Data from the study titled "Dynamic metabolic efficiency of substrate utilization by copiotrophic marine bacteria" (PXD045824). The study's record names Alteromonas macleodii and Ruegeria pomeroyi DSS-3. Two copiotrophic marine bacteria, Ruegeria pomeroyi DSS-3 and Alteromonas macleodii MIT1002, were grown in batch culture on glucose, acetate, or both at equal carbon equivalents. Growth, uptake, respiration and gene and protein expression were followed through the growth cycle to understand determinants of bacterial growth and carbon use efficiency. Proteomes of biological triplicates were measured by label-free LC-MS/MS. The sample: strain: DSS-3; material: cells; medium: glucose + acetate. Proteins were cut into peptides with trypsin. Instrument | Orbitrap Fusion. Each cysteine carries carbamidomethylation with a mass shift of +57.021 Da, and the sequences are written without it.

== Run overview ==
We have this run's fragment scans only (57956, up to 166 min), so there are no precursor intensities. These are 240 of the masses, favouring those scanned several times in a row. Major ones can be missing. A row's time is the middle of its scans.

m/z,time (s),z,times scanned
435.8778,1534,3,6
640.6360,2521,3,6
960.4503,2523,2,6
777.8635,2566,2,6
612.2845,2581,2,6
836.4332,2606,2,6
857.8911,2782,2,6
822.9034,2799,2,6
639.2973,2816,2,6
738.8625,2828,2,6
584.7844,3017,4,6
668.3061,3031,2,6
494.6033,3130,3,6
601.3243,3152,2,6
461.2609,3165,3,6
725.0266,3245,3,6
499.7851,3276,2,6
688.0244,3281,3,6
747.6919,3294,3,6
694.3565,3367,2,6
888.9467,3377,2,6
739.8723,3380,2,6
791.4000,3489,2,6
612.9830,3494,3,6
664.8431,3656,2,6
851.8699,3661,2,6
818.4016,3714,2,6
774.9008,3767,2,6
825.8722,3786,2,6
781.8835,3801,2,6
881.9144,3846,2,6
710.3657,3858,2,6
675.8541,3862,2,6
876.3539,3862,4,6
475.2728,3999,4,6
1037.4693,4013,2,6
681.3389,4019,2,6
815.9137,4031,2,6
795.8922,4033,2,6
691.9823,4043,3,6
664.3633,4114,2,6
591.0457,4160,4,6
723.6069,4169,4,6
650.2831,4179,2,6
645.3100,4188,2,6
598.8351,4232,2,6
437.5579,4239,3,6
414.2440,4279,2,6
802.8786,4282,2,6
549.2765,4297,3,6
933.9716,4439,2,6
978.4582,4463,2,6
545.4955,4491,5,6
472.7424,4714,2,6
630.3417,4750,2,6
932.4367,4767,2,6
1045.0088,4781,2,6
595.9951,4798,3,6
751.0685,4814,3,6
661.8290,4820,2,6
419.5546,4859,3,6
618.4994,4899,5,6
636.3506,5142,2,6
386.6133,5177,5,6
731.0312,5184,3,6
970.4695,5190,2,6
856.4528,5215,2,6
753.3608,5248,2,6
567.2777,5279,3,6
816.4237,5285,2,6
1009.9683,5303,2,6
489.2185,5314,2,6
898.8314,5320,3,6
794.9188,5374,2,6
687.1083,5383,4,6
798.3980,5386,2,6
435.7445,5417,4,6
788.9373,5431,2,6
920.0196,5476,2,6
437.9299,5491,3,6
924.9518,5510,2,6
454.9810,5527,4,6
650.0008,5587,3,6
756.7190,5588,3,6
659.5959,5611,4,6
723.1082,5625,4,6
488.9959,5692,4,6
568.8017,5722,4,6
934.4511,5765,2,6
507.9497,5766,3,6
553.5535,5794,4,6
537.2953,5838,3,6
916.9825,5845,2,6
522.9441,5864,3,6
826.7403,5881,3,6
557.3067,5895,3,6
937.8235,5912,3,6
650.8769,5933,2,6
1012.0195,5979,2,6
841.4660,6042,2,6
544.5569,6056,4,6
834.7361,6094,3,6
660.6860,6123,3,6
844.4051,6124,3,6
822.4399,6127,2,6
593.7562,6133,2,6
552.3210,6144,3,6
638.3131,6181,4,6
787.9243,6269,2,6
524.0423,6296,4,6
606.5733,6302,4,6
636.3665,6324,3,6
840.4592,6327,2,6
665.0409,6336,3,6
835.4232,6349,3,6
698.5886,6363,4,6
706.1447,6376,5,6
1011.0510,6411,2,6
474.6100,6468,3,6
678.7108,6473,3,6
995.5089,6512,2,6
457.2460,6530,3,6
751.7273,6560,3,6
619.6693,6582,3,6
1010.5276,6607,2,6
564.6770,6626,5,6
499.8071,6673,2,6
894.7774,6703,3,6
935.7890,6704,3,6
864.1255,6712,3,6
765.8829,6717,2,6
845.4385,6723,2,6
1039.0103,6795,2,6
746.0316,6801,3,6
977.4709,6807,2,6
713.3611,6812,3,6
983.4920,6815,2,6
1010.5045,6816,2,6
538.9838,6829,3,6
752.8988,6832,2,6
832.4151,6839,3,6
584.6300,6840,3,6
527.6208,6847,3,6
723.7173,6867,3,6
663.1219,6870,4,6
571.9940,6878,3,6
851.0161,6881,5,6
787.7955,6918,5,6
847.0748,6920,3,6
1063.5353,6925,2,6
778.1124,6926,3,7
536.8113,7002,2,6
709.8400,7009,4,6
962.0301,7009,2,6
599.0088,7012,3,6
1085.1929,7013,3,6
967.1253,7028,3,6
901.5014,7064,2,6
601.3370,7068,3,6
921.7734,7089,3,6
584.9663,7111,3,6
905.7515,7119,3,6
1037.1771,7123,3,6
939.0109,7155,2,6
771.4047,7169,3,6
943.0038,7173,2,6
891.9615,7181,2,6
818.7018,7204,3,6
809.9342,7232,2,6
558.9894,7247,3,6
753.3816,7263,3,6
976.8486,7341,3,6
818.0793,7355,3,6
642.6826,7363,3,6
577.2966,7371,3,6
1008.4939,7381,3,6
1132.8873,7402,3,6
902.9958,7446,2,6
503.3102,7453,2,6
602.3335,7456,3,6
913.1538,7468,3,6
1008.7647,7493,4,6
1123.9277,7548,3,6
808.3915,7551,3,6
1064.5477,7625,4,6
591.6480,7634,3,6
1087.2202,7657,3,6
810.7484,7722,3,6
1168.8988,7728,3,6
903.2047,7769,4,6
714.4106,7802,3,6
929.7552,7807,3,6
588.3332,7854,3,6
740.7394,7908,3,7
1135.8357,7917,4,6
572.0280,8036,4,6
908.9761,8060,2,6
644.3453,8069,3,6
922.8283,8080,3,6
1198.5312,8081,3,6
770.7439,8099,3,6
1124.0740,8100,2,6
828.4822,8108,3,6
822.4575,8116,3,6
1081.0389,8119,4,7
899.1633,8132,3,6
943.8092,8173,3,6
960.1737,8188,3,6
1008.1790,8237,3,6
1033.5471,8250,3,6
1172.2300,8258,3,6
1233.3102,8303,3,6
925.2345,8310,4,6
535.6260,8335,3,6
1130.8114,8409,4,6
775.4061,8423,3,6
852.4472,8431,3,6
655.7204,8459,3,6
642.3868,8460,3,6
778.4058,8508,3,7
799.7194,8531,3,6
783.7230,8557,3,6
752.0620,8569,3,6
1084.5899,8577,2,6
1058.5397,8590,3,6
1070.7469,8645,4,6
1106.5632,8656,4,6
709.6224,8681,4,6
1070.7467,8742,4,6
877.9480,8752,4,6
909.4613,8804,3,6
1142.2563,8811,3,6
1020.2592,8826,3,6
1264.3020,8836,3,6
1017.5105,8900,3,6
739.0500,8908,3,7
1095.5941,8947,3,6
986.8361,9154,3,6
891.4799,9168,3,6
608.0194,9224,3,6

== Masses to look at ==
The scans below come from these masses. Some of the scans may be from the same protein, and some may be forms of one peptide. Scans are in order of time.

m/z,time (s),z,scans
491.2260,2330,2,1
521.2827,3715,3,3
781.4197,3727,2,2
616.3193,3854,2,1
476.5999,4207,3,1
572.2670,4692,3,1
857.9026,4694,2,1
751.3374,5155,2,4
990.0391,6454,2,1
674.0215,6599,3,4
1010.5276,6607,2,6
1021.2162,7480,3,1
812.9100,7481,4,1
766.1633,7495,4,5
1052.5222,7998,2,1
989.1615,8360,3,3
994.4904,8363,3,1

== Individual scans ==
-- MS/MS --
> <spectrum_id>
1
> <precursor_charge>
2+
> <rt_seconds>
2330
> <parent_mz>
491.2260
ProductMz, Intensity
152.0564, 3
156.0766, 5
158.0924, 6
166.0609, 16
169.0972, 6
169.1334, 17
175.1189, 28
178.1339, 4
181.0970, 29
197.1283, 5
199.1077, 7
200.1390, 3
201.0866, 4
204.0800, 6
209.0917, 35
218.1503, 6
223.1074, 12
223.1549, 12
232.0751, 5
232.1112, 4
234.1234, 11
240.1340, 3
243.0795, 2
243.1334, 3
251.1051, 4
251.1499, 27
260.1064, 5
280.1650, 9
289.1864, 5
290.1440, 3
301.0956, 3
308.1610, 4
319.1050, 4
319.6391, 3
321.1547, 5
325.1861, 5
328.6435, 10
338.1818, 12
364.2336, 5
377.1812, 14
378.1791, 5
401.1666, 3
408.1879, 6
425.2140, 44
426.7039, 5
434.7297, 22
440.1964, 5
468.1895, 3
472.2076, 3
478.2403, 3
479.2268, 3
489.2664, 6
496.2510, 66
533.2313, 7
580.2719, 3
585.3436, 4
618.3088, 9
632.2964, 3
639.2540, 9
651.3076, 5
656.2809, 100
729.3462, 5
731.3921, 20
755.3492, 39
Matched peaks:
- 158.09: y1-NH3
- 169.13: PV-CO internal
- 175.12: y1
- 197.13: PV internal
- 199.11: a2
- 204.08: CA-CO internal
- 209.09: b2-H2O
- 232.08: CA internal
- 232.11: VC-CO internal
- 260.11: VC internal
- 301.10: CAS-H2O internal
- 308.16: b3-H2O
- 319.11: CAS internal
- 319.64: y5-H2O++
- 321.15: y2-NH3
- 328.64: y5++
- 338.18: y2
- 378.18: y6++
- 408.19: y3-NH3
- 425.21: y3
- 426.70: y7++
- 468.19: b4-H2O
- 478.24: y4-H2O
- 479.23: y4-NH3
- 496.25: y4
- 639.25: y5-NH3
- 656.28: y5
- 755.35: y6
Top hit: EPVCASYR (firm)
Source protein: Glutathione hydrolase proenzyme (ggt, Q5LVR7)
Probable second peptide in the scan: IHIEAEAAK, charge 2, m/z 491.27; its peaks: y2 218.15, b2 251.15, y3 289.19, b3 364.23, y5 489.27, y6 618.31, y7 731.39

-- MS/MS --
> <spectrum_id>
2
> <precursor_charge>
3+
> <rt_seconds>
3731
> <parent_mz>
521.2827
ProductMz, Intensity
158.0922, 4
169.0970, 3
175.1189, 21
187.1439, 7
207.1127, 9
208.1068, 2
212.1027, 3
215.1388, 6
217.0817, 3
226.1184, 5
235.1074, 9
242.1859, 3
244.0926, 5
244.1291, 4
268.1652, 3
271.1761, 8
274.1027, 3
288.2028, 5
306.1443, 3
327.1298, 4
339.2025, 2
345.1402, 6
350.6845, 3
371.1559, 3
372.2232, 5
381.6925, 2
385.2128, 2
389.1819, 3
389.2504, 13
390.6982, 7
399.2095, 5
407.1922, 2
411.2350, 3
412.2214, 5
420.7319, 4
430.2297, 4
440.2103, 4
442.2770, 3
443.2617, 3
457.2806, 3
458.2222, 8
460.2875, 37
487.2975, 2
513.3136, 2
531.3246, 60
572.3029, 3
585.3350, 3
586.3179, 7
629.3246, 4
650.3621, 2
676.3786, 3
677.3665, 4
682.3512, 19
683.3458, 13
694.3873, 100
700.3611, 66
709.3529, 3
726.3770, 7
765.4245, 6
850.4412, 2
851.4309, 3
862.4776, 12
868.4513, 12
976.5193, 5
Matched peaks:
- 158.09: y1-NH3
- 169.10: PA internal
- 175.12: y1
- 187.14: TL-CO internal
- 207.11: AY-CO internal
- 212.10: NP internal
- 215.14: TL internal
- 217.08: DT internal
- 226.12: AAT-H2O internal
- 235.11: AY internal
- 242.19: LK internal
- 244.09: b3
- 244.13: AAT internal
- 271.18: y2-NH3
- 274.10: GDT internal
- 288.20: y2
- 306.14: AYA internal
- 327.13: b4-H2O
- 345.14: b4
- 350.68: b7++
- 372.22: y3-NH3
- 389.25: y3
- 390.70: b8-NH3++
- 399.21: b8++
- 407.19: YAAT internal
- 411.24: KNPA internal
- 430.23: a5
- 440.21: b5-H2O
- 442.28: y4-H2O
- 443.26: y4-NH3
- 458.22: b5
- 460.29: y4
- 513.31: y5-H2O
- 531.32: y5
- 586.32: b6
- 676.38: y6-H2O
- 677.37: y6-NH3
- 682.35: b7-H2O
- 694.39: y6
- 700.36: b7
- 765.42: y7
- 850.44: b9-H2O
- 851.43: b9-NH3
- 862.48: y8
- 868.45: b9
- 976.52: y9
Top hit: AGDTLKNPAYAATLR (firm)
Source protein: Glutathione hydrolase proenzyme (ggt, Q5LVR7)

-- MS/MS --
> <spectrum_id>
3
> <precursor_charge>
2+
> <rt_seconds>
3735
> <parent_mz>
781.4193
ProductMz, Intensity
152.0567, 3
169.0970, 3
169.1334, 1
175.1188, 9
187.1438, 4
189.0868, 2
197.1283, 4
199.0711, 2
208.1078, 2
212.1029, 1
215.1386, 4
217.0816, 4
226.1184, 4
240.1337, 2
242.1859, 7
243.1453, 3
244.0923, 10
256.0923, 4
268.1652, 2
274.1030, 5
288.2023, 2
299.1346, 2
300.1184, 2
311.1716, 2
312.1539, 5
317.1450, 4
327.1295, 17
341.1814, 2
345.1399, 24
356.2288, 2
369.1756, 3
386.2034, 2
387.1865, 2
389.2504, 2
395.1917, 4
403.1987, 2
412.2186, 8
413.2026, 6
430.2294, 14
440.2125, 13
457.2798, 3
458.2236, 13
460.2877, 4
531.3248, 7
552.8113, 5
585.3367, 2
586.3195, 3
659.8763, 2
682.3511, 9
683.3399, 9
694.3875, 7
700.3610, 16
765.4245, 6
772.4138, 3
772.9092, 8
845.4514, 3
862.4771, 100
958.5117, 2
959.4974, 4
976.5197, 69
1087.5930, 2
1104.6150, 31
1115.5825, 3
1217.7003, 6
The same neutral mass as scan 2, at another charge and at about the same time. Recurring here: that scan's y2, y3, y4, y5, y6, y7, y8 and y9.
Matched peaks:
- 169.10: PA internal
- 175.12: y1
- 187.14: TL-CO internal
- 189.09: DT-CO internal
- 197.13: TL-H2O internal
- 199.07: DT-H2O internal
- 212.10: NP internal
- 215.14: TL internal
- 217.08: DT internal
- 242.19: LK internal
- 243.15: KN internal
- 244.09: b3
- 256.09: GDT-H2O internal
- 274.10: GDT internal
- 288.20: y2
- 317.15: a4
- 327.13: b4-H2O
- 345.14: b4
- 356.23: LKN internal
- 387.19: GDTL internal
- 389.25: y3
- 403.20: PAYA internal
- 430.23: a5
- 440.21: b5-H2O
- 457.28: TLKN internal
- 458.22: b5
- 460.29: y4
- 531.32: y5
- 552.81: y10++
- 586.32: b6
- 659.88: y12++
- 682.35: b7-H2O
- 683.34: b7-NH3
- 694.39: y6
- 700.36: b7
- 765.42: y7
- 772.41: p-H2O++
- 772.91: p-NH3++
- 845.45: y8-NH3
- 862.48: y8
- 958.51: y9-H2O
- 959.50: y9-NH3
- 976.52: y9
- 1087.59: y10-NH3
- 1104.62: y10
- 1217.70: y11
Top hit: AGDTLKNPAYAATLR (firm)
Source protein: Glutathione hydrolase proenzyme (ggt, Q5LVR7)

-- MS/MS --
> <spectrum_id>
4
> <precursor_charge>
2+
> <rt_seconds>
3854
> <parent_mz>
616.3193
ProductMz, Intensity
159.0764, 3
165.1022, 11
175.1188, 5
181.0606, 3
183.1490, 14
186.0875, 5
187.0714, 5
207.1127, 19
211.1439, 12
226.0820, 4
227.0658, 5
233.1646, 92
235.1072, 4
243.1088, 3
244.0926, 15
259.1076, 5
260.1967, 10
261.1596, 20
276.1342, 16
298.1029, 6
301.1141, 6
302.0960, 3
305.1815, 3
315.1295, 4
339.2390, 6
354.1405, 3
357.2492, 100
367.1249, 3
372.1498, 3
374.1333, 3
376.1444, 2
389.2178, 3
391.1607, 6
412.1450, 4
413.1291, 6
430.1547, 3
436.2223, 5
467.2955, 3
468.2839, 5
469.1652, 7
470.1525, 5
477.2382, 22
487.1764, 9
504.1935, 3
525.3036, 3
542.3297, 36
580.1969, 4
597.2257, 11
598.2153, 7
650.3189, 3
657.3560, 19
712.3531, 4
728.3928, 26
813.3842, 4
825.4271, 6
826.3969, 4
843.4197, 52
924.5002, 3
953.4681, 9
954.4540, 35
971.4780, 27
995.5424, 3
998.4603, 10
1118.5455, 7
Matched peaks:
- 159.08: DA-CO internal
- 183.15: PL-CO internal
- 186.09: GQ internal
- 187.07: DA internal
- 211.14: PL internal
- 233.16: a2
- 244.09: QD internal
- 260.20: y2
- 261.16: b2
- 276.13: FQ internal
- 301.11: DGQ internal
- 302.10: DAD internal
- 315.13: QDA internal
- 339.24: y3-H2O
- 357.25: y3
- 372.15: ADGQ internal
- 389.22: b3
- 391.16: FQD internal
- 430.15: QDAD internal
- 467.30: y4-H2O
- 468.28: y4-NH3
- 477.24: y9-H2O++
- 525.30: y5-NH3
- 542.33: y5
- 657.36: y6
- 728.39: y7
- 826.40: y8-NH3
- 843.42: y8
- 953.47: y9-H2O
- 954.45: y9-NH3
- 971.48: y9
- 1118.55: y10
Top hit: LFQDADGQPLK (firm)
Source protein: Glutathione hydrolase proenzyme (ggt, Q5LVR7)
Probable second peptide in the scan: AYGGAYDVMASK, charge 2, m/z 616.78; its peaks: b2 235.11, y3 305.18, y4 436.22, y6 650.32, y7 813.38, y10 998.46

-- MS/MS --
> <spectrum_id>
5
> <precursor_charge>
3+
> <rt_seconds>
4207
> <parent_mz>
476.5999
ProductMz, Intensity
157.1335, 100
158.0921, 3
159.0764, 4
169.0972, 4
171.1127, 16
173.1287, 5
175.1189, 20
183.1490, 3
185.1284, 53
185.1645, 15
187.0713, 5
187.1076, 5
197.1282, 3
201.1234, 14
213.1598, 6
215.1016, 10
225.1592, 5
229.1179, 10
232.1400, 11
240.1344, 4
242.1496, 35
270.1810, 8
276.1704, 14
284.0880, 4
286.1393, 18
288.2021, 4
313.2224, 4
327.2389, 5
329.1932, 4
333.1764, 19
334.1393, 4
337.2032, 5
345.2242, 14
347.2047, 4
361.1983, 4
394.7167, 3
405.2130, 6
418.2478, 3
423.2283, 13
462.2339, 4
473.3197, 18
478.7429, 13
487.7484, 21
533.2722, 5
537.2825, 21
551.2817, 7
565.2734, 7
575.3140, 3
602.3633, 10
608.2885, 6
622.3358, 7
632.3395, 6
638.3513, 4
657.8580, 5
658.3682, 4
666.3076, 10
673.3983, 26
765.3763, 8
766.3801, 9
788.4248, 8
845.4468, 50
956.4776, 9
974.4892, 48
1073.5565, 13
Matched peaks:
- 157.13: a2
- 158.09: y1-NH3
- 159.08: EG-CO internal
- 171.11: GL internal
- 175.12: y1
- 185.13: b2
- 185.16: LV-CO internal
- 187.07: EG internal
- 201.12: VE-CO internal
- 213.16: LV internal
- 229.12: VE internal
- 232.14: y2
- 242.15: b3
- 270.18: GLV internal
- 286.14: VEG internal
- 337.20: y6++
- 345.22: y3
- 394.72: y7++
- 423.23: y8++
- 473.32: y4
- 478.74: y9-H2O++
- 487.75: y9++
- 537.28: y10++
- 602.36: y5
- 622.34: y12++
- 657.86: y13++
- 673.40: y6
- 788.42: y7
- 845.45: y8
- 956.48: y9-H2O
- 974.49: y9
- 1073.56: y10
Top hit: LAGLVEGDAEKLGR (firm)
Source protein: Glutathione hydrolase proenzyme (ggt, Q5LVR7)
Probable second peptide in the scan: AIVDAFKAD, charge 2, m/z 475.25; its peaks: y3 333.18, y5 551.28, y6 666.31, y7 765.38

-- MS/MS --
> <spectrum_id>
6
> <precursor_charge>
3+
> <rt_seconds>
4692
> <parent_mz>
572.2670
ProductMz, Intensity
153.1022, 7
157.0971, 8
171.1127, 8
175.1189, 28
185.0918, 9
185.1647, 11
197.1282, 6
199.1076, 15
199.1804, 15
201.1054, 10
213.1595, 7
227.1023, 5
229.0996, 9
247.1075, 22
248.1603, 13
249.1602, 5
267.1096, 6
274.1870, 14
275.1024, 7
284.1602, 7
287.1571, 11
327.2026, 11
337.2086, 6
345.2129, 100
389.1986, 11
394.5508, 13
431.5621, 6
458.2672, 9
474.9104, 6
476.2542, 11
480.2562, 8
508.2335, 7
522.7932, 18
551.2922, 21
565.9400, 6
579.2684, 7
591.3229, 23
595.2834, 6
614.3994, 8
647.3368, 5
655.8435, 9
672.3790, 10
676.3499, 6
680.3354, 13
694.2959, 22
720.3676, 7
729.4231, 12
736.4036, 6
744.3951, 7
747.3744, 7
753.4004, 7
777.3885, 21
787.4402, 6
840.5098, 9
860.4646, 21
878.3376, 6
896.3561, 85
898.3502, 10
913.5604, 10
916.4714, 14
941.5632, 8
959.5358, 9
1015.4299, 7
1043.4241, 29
Matched peaks:
- 248.16: y2
- 287.16: y5++
- 327.20: y3-H2O
- 345.21: y3
- 476.25: y4
- 508.23: b4
- 579.27: b5
- 595.28: y11-H2O++
- 672.38: y6
- 694.30: b6
- 878.34: b8-H2O
- 896.36: b8
- 1015.43: a9
- 1043.42: b9
Top hit: GRYMADSDFVPMPTK (firm)
Source protein: Glutathione hydrolase proenzyme (ggt, Q5LVR7)

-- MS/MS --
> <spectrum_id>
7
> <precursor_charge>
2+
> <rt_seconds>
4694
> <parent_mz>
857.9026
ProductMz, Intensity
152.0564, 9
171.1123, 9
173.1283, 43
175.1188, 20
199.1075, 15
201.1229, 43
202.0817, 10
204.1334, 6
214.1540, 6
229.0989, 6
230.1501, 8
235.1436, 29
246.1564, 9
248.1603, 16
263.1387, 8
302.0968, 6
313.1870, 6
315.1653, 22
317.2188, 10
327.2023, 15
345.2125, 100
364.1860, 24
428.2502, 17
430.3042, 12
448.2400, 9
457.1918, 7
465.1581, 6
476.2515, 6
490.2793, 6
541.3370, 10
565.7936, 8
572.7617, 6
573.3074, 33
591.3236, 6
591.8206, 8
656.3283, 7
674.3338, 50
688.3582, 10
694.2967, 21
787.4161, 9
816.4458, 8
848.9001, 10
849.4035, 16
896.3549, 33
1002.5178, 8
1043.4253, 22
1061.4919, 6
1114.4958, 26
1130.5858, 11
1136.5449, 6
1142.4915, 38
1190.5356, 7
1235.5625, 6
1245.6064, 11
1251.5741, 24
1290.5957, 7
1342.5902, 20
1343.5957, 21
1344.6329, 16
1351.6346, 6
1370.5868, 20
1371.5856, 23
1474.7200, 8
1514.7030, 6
Same neutral mass as scan 6, at another charge and at about the same time. The peaks in common include scan 6's b6, b8, b9, y2, y3 and y4.
Matched peaks:
- 230.15: y2-H2O
- 248.16: y2
- 327.20: y3-H2O
- 345.21: y3
- 465.16: DSDF internal
- 476.25: y4
- 573.31: y5
- 694.30: b6
- 848.90: p-H2O++
- 849.40: p-H2O++ isotope
- 896.35: b8
- 1043.43: b9
- 1114.50: a10
- 1142.49: b10
- 1190.54: y11-NH3
- 1342.59: a12
- 1343.60: a12 isotope
- 1370.59: b12
- 1371.59: b12 isotope
Top hit: GRYMADSDFVPMPTK (firm)
Source protein: Glutathione hydrolase proenzyme (ggt, Q5LVR7)

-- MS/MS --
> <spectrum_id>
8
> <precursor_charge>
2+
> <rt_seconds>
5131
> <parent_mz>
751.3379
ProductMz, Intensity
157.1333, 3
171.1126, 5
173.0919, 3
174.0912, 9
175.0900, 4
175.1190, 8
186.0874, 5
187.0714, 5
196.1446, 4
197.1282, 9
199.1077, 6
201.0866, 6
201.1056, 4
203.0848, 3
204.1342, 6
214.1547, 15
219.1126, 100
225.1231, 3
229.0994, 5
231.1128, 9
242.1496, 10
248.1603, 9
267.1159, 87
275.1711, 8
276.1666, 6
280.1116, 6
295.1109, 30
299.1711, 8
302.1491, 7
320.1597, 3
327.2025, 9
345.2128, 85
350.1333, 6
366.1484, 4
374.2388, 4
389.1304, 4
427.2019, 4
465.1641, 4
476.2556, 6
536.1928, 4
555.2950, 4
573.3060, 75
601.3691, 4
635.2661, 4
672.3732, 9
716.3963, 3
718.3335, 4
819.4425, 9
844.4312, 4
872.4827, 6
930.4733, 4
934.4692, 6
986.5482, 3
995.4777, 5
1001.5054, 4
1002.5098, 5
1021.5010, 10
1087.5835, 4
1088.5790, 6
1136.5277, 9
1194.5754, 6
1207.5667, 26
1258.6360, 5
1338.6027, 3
Relative to scan 6, this peptide measures about 213.12 Da lighter. Shared peaks include scan 6's y2, y3, y4 and y6. Shifted by that mass: scan 6's b4 to 295.11 (b2 here), b5 to 366.15 (b3 here).
Matched peaks:
- 171.11: PT-CO internal
- 175.09: MA-CO internal
- 187.07: AD internal
- 197.13: VP internal
- 199.11: PT internal
- 201.11: PM-CO internal
- 203.08: MA internal
- 229.10: PM internal
- 248.16: y2
- 267.12: a2
- 295.11: b2
- 327.20: y3-H2O
- 345.21: y3
- 350.13: SDF internal
- 366.15: b3
- 389.13: ADSD internal
- 427.20: PMPT internal
- 465.16: DSDF internal
- 476.26: y4
- 555.30: y5-H2O
- 573.31: y5
- 672.37: y6
- 819.44: y7
- 934.47: y8
- 1021.50: y9
- 1136.53: y10
- 1207.57: y11
- 1338.60: y12
Top hit: YMADSDFVPMPTK (firm)
Source protein: Glutathione hydrolase proenzyme (ggt, Q5LVR7)
Probable second peptide in the scan: QIAENAGVDGAVVAGK, charge 2, m/z 749.90; its peaks: y2 204.13, b2 242.15, y3 275.17, y4 374.24, y7 601.37, y8 716.40, y10 872.48

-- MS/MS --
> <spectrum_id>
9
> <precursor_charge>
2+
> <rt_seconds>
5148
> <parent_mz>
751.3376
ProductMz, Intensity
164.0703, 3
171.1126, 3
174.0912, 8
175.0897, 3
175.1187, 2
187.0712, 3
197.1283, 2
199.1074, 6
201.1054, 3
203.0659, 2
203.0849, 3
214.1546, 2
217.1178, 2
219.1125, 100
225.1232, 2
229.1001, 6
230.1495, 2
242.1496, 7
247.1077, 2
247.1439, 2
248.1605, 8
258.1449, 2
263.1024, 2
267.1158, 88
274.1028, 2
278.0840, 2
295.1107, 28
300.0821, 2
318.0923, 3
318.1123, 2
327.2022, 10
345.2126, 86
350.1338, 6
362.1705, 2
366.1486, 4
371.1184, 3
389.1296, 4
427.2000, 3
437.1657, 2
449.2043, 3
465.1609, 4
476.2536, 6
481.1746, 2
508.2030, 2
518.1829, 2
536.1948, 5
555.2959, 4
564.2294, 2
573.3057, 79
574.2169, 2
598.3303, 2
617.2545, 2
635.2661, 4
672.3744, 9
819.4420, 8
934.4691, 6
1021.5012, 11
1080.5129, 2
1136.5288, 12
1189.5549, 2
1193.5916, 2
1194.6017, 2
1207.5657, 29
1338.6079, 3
Same precursor as scan 8 and at about the same time. The peaks in common include that scan's y5, y6, y7, y8, y9, y10, y11 and y12.
Matched peaks:
- 171.11: PT-CO internal
- 175.09: MA-CO internal
- 187.07: AD internal
- 197.13: VP internal
- 199.11: PT internal
- 201.11: PM-CO internal
- 203.07: DS internal
- 203.08: MA internal
- 229.10: PM internal
- 230.15: y2-H2O
- 247.14: FV internal
- 248.16: y2
- 263.10: DF internal
- 267.12: a2
- 274.10: ADS internal
- 295.11: b2
- 300.08: DSD-H2O internal
- 318.09: DSD internal
- 318.11: MAD internal
- 327.20: y3-H2O
- 345.21: y3
- 350.13: SDF internal
- 362.17: DFV internal
- 366.15: b3
- 389.13: ADSD internal
- 427.20: PMPT internal
- 449.20: SDFV internal
- 465.16: DSDF internal
- 476.25: y4
- 481.17: b4
- 555.30: y5-H2O
- 573.31: y5
- 672.37: y6
- 819.44: y7
- 934.47: y8
- 1021.50: y9
- 1136.53: y10
- 1189.55: y11-H2O
- 1207.57: y11
- 1338.61: y12
Top hit: YMADSDFVPMPTK (firm)
Source protein: Glutathione hydrolase proenzyme (ggt, Q5LVR7)

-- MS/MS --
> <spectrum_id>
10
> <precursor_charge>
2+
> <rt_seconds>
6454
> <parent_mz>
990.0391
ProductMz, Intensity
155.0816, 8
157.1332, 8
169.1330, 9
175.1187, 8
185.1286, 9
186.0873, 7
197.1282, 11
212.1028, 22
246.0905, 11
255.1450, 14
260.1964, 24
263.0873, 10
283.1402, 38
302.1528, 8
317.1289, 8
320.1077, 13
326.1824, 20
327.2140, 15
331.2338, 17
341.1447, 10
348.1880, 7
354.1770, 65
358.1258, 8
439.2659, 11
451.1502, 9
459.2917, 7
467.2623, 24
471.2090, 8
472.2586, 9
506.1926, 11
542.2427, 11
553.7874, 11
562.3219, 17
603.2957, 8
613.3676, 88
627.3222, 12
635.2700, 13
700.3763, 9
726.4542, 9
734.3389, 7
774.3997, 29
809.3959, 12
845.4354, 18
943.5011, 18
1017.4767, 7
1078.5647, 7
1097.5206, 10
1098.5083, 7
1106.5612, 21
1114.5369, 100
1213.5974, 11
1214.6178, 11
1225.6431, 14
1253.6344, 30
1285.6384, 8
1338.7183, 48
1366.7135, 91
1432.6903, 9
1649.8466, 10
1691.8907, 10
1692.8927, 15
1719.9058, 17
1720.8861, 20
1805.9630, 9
Matched peaks:
- 186.09: GGA internal
- 212.10: PGG internal
- 260.20: y2
- 283.14: PGGA internal
- 327.21: b3
- 331.23: y3
- 354.18: PGGAA internal
- 459.29: y5
- 467.26: PGGAAI internal
- 472.26: b9++
- 553.79: b10++
- 613.37: y7
- 627.32: b11++
- 700.38: b6
- 726.45: y8
- 943.50: b9
- 1078.56: a10
- 1106.56: b10
- 1225.64: a11
- 1253.63: b11
- 1338.72: a12
- 1366.71: b12
- 1691.89: a17
- 1692.89: a17 isotope
- 1719.91: b17
Top hit: LGRFPETAAYFLPGGAAIK (firm)
Source protein: Glutathione hydrolase proenzyme (ggt, Q5LVR7)
Probable second peptide in the scan: MMMGMLAVPGDAPDTLNSK, charge 2, m/z 989.96; its peaks: b2 263.09, y3 348.19, b4 451.15, y5 562.32, y7 774.40, y8 845.44, y11 1114.54

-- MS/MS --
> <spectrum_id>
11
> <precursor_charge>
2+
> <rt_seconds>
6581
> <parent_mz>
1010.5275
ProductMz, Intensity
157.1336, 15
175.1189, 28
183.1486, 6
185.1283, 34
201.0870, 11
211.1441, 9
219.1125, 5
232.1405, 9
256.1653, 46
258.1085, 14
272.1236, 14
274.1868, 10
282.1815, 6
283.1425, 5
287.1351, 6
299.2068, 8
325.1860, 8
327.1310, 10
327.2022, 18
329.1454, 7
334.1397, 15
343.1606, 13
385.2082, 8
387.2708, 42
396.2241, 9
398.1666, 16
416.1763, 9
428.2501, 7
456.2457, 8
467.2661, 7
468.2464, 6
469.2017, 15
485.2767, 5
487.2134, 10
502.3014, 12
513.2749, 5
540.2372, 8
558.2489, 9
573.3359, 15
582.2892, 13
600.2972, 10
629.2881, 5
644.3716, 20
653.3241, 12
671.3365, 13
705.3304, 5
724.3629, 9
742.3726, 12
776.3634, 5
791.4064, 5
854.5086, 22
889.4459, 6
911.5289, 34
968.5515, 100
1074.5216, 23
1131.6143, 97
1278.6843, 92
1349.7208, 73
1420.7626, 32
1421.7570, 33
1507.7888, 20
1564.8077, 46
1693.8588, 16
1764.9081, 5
Matched peaks:
- 157.13: a2
- 175.12: y1
- 183.15: PI-CO internal
- 185.13: b2
- 201.09: AE internal
- 211.14: PI internal
- 219.11: AF internal
- 256.17: b3
- 258.11: AEG internal
- 272.12: AAE internal
- 274.19: y2
- 282.18: PIA internal
- 287.14: GSAA internal
- 299.21: a4
- 325.19: GGPI internal
- 327.20: b4
- 329.15: AAEG internal
- 385.21: LAAE internal
- 387.27: y3
- 428.25: a5
- 456.25: b5
- 468.25: PIAAD internal
- 485.28: y4-NH3
- 502.30: y4
- 573.34: y5
- 582.29: b7-H2O
- 600.30: b7
- 644.37: y6
- 653.32: b8-H2O
- 671.34: b8
- 724.36: b9-H2O
- 742.37: b9
- 854.51: y8
- 889.45: b10
- 911.53: y9
- 968.55: y10
- 1131.61: y11
- 1278.68: y12
- 1349.72: y13
- 1420.76: y14
- 1421.76: y14 isotope
- 1507.79: y15
- 1564.81: y16
- 1693.86: y17
Top hit: ALAAEGSAAFYGGPIAADIVR (firm)
Source protein: Glutathione hydrolase proenzyme (ggt, Q5LVR7)

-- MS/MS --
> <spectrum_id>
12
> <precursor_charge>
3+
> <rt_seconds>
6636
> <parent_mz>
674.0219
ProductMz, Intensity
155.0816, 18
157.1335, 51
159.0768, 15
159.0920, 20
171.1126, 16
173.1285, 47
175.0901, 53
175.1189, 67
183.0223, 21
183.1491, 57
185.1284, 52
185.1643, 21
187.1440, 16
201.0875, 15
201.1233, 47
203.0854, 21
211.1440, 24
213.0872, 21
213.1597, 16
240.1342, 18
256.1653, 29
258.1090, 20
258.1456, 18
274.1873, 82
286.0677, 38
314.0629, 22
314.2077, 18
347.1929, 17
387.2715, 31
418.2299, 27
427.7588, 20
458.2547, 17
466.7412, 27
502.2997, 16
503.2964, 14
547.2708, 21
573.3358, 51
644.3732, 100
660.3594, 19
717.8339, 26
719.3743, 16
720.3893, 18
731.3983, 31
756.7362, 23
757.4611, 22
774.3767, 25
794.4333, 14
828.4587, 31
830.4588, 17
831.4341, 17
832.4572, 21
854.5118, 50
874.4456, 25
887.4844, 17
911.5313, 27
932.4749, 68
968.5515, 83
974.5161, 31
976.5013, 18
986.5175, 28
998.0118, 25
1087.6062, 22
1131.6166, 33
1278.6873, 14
Same neutral mass as scan 11, in a different charge state. The peaks in common include that scan's y4, y5, y6, y8, y9, y10, y11 and y12.
Matched peaks:
- 157.13: a2
- 175.12: y1
- 185.13: b2
- 256.17: b3
- 258.11: AEG internal
- 274.19: y2
- 387.27: y3
- 427.76: y8++
- 502.30: y4
- 573.34: y5
- 644.37: y6
- 757.46: y7
- 854.51: y8
- 911.53: y9
- 968.55: y10
- 1131.62: y11
- 1278.69: y12
Top hit: ALAAEGSAAFYGGPIAADIVR (firm)
Source protein: Glutathione hydrolase proenzyme (ggt, Q5LVR7)
Probable second peptide in the scan: AMEDAFKSTAALNEKLSGVALEAAEK, charge 4, m/z 674.35; its peaks: b2 203.09, y3 347.19, y4 418.23, y5 547.27, y6 660.36, y7 731.40, y8 830.46, y9 887.48, y10 974.52, y11 1087.61

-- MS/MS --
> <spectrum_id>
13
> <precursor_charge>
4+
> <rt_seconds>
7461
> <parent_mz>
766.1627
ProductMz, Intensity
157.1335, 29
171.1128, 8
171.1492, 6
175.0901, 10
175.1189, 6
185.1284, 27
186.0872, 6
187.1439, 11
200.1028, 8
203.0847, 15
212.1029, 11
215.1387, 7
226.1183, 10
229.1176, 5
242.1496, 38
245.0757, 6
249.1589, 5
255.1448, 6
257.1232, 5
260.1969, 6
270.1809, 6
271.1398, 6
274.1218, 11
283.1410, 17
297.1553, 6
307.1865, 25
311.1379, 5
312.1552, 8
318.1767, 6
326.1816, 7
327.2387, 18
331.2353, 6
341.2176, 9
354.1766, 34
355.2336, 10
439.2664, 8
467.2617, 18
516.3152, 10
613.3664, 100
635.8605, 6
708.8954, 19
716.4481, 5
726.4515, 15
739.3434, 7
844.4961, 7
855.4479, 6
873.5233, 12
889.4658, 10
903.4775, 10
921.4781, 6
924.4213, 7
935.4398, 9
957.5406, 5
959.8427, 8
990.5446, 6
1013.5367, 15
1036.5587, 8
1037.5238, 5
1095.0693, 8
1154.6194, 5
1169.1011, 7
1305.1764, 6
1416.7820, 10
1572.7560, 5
Against scan 10, the neutral mass is about 1082.56 Da heavier. Recurring here: scan 10's y2, y3, y7 and y8. Shifted by that mass, divided by the ion's charge: scan 10's b9++ to 1013.54 (b20++ here), b10++ to 1095.07 (b21++ here).
Matched peaks:
- 157.13: a2
- 171.11: GL internal
- 185.13: b2
- 186.09: GGA internal
- 200.10: GAA internal
- 212.10: PGG internal
- 229.12: VE internal
- 242.15: b3
- 257.12: GGAA internal
- 260.20: y2
- 270.18: GLV internal
- 283.14: PGGA internal
- 307.19: y7++
- 311.14: YF internal
- 327.24: a4
- 331.24: y3
- 341.22: AGLV internal
- 354.18: PGGAA internal
- 355.23: b4
- 467.26: PGGAAI internal
- 516.32: y6
- 613.37: y7
- 726.45: y8
- 873.52: y9
- 959.84: y28+++
- 1013.54: b20++
- 1095.07: b21++
Top hit: LAGLVEGDAEKLGRFPETAAYFLPGGAAIK (good)
Source protein: Glutathione hydrolase proenzyme (ggt, Q5LVR7)

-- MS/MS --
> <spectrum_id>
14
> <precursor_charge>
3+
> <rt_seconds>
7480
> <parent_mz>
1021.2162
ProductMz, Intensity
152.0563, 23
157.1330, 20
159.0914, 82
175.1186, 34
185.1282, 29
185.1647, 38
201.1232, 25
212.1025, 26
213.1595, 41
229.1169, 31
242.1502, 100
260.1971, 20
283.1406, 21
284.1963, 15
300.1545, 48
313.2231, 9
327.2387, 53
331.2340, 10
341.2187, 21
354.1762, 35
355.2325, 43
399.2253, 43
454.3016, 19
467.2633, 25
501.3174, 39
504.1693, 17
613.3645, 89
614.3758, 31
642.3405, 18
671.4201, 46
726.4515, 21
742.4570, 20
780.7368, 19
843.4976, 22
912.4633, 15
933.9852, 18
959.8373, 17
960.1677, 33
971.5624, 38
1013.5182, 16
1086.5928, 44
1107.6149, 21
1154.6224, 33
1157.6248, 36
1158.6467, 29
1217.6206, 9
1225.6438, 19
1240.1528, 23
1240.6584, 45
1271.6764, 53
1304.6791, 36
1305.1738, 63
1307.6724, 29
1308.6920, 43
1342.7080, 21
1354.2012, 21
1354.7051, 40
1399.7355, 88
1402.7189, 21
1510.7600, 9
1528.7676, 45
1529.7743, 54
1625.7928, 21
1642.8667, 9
Same neutral mass as scan 13, at another charge and at about the same time. Shared peaks include that scan's b3, b4, b20++, y2, y3, y7, y8 and y28+++.
Matched peaks:
- 157.13: a2
- 185.13: b2
- 212.10: PGG internal
- 242.15: b3
- 260.20: y2
- 283.14: PGGA internal
- 313.22: y3-H2O
- 327.24: a4
- 331.23: y3
- 341.22: AGLV internal
- 354.18: PGGAA internal
- 355.23: b4
- 399.23: GLVE internal
- 454.30: b5
- 467.26: PGGAAI internal
- 613.36: y7
- 726.45: y8
- 933.99: b18-NH3++
- 959.84: y28+++
- 960.17: y28+++ isotope
- 1013.52: b20++
- 1107.61: y11
- 1240.15: y24++
- 1240.66: y24++ isotope
- 1304.68: y25++
- 1305.17: y25++ isotope
- 1354.20: y26++
- 1354.71: y26++ isotope
Top hit: LAGLVEGDAEKLGRFPETAAYFLPGGAAIK (good)
Source protein: Glutathione hydrolase proenzyme (ggt, Q5LVR7)

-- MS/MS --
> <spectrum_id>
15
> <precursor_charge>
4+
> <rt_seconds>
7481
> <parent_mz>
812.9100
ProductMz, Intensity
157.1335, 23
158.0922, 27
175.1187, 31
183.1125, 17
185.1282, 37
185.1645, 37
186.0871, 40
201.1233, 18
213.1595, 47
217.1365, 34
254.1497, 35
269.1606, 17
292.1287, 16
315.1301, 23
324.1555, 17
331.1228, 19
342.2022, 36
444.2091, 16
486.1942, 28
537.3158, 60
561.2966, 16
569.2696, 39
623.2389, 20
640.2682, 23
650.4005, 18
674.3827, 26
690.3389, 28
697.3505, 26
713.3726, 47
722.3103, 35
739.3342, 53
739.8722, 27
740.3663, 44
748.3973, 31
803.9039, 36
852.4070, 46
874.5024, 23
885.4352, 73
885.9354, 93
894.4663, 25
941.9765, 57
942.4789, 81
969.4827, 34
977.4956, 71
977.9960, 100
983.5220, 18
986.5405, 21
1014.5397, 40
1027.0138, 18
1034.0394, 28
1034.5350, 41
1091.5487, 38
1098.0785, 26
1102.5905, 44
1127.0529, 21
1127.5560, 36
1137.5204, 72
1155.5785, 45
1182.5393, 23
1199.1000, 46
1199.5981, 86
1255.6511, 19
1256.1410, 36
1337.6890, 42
Matched peaks:
- 158.09: a2
- 175.12: y1
- 186.09: b2
- 254.15: PGV internal
- 315.13: b3
- 331.12: SGAD internal
- 342.20: VIE internal
- 486.19: b5
- 623.24: b7-NH3
- 640.27: b7
- 690.34: y11++
- 722.31: b8-NH3
- 739.33: b8
- 739.87: y12++
- 803.90: y13++
- 885.44: y14++
- 885.94: y14++ isotope
- 941.98: y15++
- 942.48: y15++ isotope
- 977.50: y16++
- 978.00: y16++ isotope
- 1034.04: y17++
- 1034.54: y17++ isotope
- 1091.55: y18++
- 1155.58: y20++
- 1182.54: b13
- 1199.10: b23++
- 1199.60: b23++ isotope
Top hit: NAEGNPGVLSGADLALYQVIEREPVCASYR (good)
Source protein: Glutathione hydrolase proenzyme (ggt, Q5LVR7)
Probable second peptide in the scan: MLSAAGIRDVPPEPMTVLSDLAR, charge 3, m/z 813.77; its peaks: y5 561.30, y6 674.38, y8 874.50, b10 1014.54, y10 1102.59, b13 1337.69

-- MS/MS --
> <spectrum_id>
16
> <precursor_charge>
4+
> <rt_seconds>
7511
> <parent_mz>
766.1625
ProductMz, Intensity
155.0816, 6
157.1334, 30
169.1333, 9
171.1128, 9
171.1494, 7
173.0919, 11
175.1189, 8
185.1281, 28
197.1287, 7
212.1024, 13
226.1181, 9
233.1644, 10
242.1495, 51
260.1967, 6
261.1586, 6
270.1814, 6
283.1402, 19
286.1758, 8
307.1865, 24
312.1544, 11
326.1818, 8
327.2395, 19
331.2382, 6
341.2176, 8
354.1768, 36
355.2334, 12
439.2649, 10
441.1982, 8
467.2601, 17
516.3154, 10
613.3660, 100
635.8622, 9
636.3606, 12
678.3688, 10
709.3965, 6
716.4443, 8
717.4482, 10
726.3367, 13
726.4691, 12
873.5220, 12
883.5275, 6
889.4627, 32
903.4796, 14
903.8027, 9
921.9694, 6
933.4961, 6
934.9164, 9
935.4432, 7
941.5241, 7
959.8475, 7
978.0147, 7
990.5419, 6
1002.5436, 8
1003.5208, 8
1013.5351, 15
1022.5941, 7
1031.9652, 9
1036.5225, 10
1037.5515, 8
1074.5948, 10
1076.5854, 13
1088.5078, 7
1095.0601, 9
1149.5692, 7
The same precursor as scan 13. Recurring here: scan 13's b21++, y2, y3, y6, y7, y7++, y9 and y28+++.
Matched peaks:
- 157.13: a2
- 185.13: b2
- 212.10: PGG internal
- 242.15: b3
- 260.20: y2
- 270.18: GLV internal
- 283.14: PGGA internal
- 307.19: y7++
- 327.24: a4
- 331.24: y3
- 341.22: AGLV internal
- 354.18: PGGAA internal
- 355.23: b4
- 467.26: PGGAAI internal
- 516.32: y6
- 613.37: y7
- 873.52: y9
- 933.50: y18++
- 959.85: y28+++
- 978.01: b19++
- 1013.54: b20++
- 1095.06: b21++
Top hit: LAGLVEGDAEKLGRFPETAAYFLPGGAAIK (good)
Source protein: Glutathione hydrolase proenzyme (ggt, Q5LVR7)

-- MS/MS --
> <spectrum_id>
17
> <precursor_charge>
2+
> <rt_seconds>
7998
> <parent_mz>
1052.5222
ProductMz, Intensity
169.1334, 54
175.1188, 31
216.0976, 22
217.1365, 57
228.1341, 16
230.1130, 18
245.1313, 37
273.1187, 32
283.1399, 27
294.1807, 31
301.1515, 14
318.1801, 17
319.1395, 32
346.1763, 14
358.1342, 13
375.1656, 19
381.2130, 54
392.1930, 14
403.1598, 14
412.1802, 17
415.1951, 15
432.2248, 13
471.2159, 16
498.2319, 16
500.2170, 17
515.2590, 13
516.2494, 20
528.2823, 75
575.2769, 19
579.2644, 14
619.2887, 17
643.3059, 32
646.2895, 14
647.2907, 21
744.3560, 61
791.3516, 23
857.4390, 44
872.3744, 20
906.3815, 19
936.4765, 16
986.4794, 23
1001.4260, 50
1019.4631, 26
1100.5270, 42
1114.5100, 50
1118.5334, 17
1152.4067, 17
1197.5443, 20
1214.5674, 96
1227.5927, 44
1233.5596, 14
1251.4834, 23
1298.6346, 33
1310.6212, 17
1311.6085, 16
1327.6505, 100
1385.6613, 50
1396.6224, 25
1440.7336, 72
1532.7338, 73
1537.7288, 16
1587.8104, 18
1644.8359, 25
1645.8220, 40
Matched peaks:
- 216.10: TN internal
- 217.14: a2
- 228.13: LN internal
- 245.13: b2
- 273.12: TNG internal
- 294.18: y2
- 318.18: a3
- 319.14: NGF internal
- 346.18: b3
- 358.13: NNE internal
- 381.21: y3
- 432.22: NGFL internal
- 471.22: LNNE internal
- 500.22: b5-NH3
- 528.28: y4
- 643.31: y5
- 647.29: b6-NH3
- 744.36: y6
- 857.44: y7
- 986.48: y8
- 1100.53: y9
- 1197.54: y10-NH3
- 1214.57: y10
- 1310.62: y11-NH3
- 1327.65: y11
- 1440.73: y12
- 1587.81: y13
- 1644.84: y14
Top hit: LMTNGFLLNNELTDFSFK (firm)
Source protein: Glutathione hydrolase proenzyme (ggt, Q5LVR7)

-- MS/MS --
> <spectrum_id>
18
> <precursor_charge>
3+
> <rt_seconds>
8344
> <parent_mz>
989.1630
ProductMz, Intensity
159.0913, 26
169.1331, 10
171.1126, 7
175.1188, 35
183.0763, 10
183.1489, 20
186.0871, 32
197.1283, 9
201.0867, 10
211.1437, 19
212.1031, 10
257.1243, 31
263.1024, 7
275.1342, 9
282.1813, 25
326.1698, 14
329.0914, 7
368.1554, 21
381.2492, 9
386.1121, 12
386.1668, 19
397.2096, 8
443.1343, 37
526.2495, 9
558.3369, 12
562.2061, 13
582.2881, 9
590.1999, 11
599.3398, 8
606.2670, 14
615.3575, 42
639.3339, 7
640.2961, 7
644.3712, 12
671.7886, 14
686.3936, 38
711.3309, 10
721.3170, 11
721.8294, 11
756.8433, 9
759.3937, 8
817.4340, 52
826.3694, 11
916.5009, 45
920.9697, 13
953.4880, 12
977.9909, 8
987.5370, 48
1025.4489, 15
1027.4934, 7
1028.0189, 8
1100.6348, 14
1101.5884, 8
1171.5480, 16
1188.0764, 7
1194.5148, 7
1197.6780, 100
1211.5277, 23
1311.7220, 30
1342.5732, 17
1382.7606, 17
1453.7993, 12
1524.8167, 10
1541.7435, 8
Matched peaks:
- 159.09: imm W
- 169.13: PV-CO internal
- 171.11: VA internal
- 175.12: y1
- 183.08: b2-H2O
- 183.15: PL-CO internal
- 186.09: GQ internal
- 197.13: PV internal
- 201.09: b2
- 211.14: PL internal
- 212.10: NP internal
- 257.12: AGQ internal
- 282.18: PLA internal
- 326.17: PVE internal
- 368.16: b4-H2O
- 381.25: PLAV internal
- 386.17: b4
- 397.21: PVEA internal
- 526.25: PVEAE internal
- 558.34: y5
- 582.29: b6
- 599.34: y12++
- 615.36: y6
- 640.30: PVEAEN internal
- 686.39: y7
- 711.33: b7
- 817.43: y8
- 916.50: y9
- 987.54: y10
- 1025.45: b10
- 1100.63: y11
- 1194.51: b11-NH3
- 1197.68: y12
- 1211.53: b11
- 1311.72: y13
- 1342.57: b12
- 1382.76: y14
- 1453.80: y15
- 1524.82: y16
Top hit: EAGQPVEAENWMVAAANPLAVMAGGNVLR (firm)
Source protein: Glutathione hydrolase proenzyme (ggt, Q5LVR7)

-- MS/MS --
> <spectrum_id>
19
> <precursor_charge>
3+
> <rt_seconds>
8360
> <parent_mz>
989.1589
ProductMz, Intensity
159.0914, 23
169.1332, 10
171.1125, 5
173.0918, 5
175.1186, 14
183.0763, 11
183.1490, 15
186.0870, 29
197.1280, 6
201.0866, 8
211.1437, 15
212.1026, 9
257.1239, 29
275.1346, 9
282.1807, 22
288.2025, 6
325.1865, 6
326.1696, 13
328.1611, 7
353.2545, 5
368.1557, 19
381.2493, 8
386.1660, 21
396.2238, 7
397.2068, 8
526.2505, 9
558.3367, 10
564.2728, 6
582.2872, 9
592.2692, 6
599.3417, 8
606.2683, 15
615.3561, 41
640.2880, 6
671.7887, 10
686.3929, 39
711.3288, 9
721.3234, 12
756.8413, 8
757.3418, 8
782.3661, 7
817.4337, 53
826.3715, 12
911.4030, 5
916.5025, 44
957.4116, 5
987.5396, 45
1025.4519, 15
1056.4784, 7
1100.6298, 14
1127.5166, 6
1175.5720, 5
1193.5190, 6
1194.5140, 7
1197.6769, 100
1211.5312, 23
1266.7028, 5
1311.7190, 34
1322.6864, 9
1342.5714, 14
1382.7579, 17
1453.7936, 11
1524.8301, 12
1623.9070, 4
Same precursor as scan 18 and at about the same time. The peaks in common include that scan's y10, y11, y12, y12++, y13, y14, y15 and y16.
Matched peaks:
- 159.09: imm W
- 169.13: PV-CO internal
- 171.11: VA internal
- 173.09: a2
- 175.12: y1
- 183.08: b2-H2O
- 183.15: PL-CO internal
- 186.09: GQ internal
- 197.13: PV internal
- 201.09: b2
- 211.14: PL internal
- 212.10: NP internal
- 257.12: AGQ internal
- 282.18: PLA internal
- 288.20: y2
- 325.19: QPV internal
- 326.17: PVE internal
- 328.16: AAAN internal
- 368.16: b4-H2O
- 381.25: PLAV internal
- 386.17: b4
- 396.22: ANPL internal
- 397.21: PVEA internal
- 526.25: PVEAE internal
- 558.34: y5
- 564.27: b6-H2O
- 582.29: b6
- 599.34: y12++
- 615.36: y6
- 686.39: y7
- 711.33: b7
- 782.37: b8
- 817.43: y8
- 911.40: b9
- 916.50: y9
- 987.54: y10
- 1025.45: b10
- 1100.63: y11
- 1193.52: b11-H2O
- 1194.51: b11-NH3
- 1197.68: y12
- 1211.53: b11
- 1311.72: y13
- 1342.57: b12
- 1382.76: y14
- 1453.79: y15
- 1524.83: y16
- 1623.91: y17
Top hit: EAGQPVEAENWMVAAANPLAVMAGGNVLR (firm)
Source protein: Glutathione hydrolase proenzyme (ggt, Q5LVR7)

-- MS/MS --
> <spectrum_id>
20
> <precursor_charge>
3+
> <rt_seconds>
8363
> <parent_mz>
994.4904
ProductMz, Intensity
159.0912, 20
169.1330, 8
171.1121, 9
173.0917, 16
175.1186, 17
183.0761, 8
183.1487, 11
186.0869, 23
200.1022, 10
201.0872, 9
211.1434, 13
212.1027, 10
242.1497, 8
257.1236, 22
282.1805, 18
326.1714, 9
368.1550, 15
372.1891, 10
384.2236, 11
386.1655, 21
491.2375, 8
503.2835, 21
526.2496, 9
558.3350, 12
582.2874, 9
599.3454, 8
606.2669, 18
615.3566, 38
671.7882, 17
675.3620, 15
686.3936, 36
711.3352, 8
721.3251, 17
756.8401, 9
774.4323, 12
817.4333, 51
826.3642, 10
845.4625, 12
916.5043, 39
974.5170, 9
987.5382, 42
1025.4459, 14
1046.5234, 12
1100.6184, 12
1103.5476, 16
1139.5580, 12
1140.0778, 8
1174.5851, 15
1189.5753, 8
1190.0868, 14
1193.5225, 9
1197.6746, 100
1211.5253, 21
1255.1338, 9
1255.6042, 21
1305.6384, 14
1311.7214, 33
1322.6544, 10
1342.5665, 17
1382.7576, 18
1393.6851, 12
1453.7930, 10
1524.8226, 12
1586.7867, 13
Relative to scan 18, this peptide measures about 15.98 Da heavier. Shared peaks include scan 18's y10, y11, y12, y12++, y13, y14, y15 and y16.
Matched peaks:
- 159.09: imm W
- 171.11: VA internal
- 173.09: a2
- 175.12: y1
- 183.08: b2-H2O
- 183.15: PL-CO internal
- 186.09: GQ internal
- 201.09: b2
- 211.14: PL internal
- 212.10: NP internal
- 242.15: VAA internal
- 257.12: AGQ internal
- 282.18: PLA internal
- 326.17: PVE internal
- 368.16: b4-H2O
- 384.22: GNVL internal
- 386.17: b4
- 526.25: PVEAE internal
- 558.34: y5
- 582.29: b6
- 599.35: y12++
- 615.36: y6
- 686.39: y7
- 711.34: b7
- 817.43: y8
- 916.50: y9
- 987.54: y10
- 1025.45: b10
- 1100.62: y11
- 1193.52: b11-H2O
- 1197.67: y12
- 1211.53: b11
- 1311.72: y13
- 1382.76: y14
- 1453.79: y15
- 1524.82: y16
Top hit: EAGQPVEAENWM[Oxidation]VAAANPLAVMAGGNVLR (firm)
Source protein: Glutathione hydrolase proenzyme (ggt, Q5LVR7)

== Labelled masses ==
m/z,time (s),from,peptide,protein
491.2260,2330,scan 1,EPVCASYR,ggt
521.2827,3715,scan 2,AGDTLKNPAYAATLR,ggt
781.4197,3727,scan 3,AGDTLKNPAYAATLR,ggt
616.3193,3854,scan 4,LFQDADGQPLK,ggt
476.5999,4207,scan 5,LAGLVEGDAEKLGR,ggt
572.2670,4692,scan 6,GRYMADSDFVPMPTK,ggt
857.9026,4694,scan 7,GRYMADSDFVPMPTK,ggt
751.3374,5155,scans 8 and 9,YMADSDFVPMPTK,ggt
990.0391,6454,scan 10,LGRFPETAAYFLPGGAAIK,ggt
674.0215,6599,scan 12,ALAAEGSAAFYGGPIAADIVR,ggt
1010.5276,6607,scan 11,ALAAEGSAAFYGGPIAADIVR,ggt
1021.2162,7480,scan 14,LAGLVEGDAEKLGRFPETAAYFLPGGAAIK,ggt
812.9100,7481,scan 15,NAEGNPGVLSGADLALYQVIEREPVCASYR,ggt
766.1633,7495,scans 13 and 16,LAGLVEGDAEKLGRFPETAAYFLPGGAAIK,ggt
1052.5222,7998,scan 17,LMTNGFLLNNELTDFSFK,ggt
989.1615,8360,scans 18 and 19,EAGQPVEAENWMVAAANPLAVMAGGNVLR,ggt
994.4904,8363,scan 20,EAGQPVEAENWM[Oxidation]VAAANPLAVMAGGNVLR,ggt

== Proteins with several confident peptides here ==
- Scans 1, 2, 3, 4, 5, 6, 7, 8, 9, 10, 11, 12, 13, 14, 15, 16, 17, 18, 19 and 20: 12 peptides of Glutathione hydrolase proenzyme (ggt, Q5LVR7). These scans cover residues 54-82, 141-151, 204-269, 273-302, 357-371 and 446-463 of its 597 residues.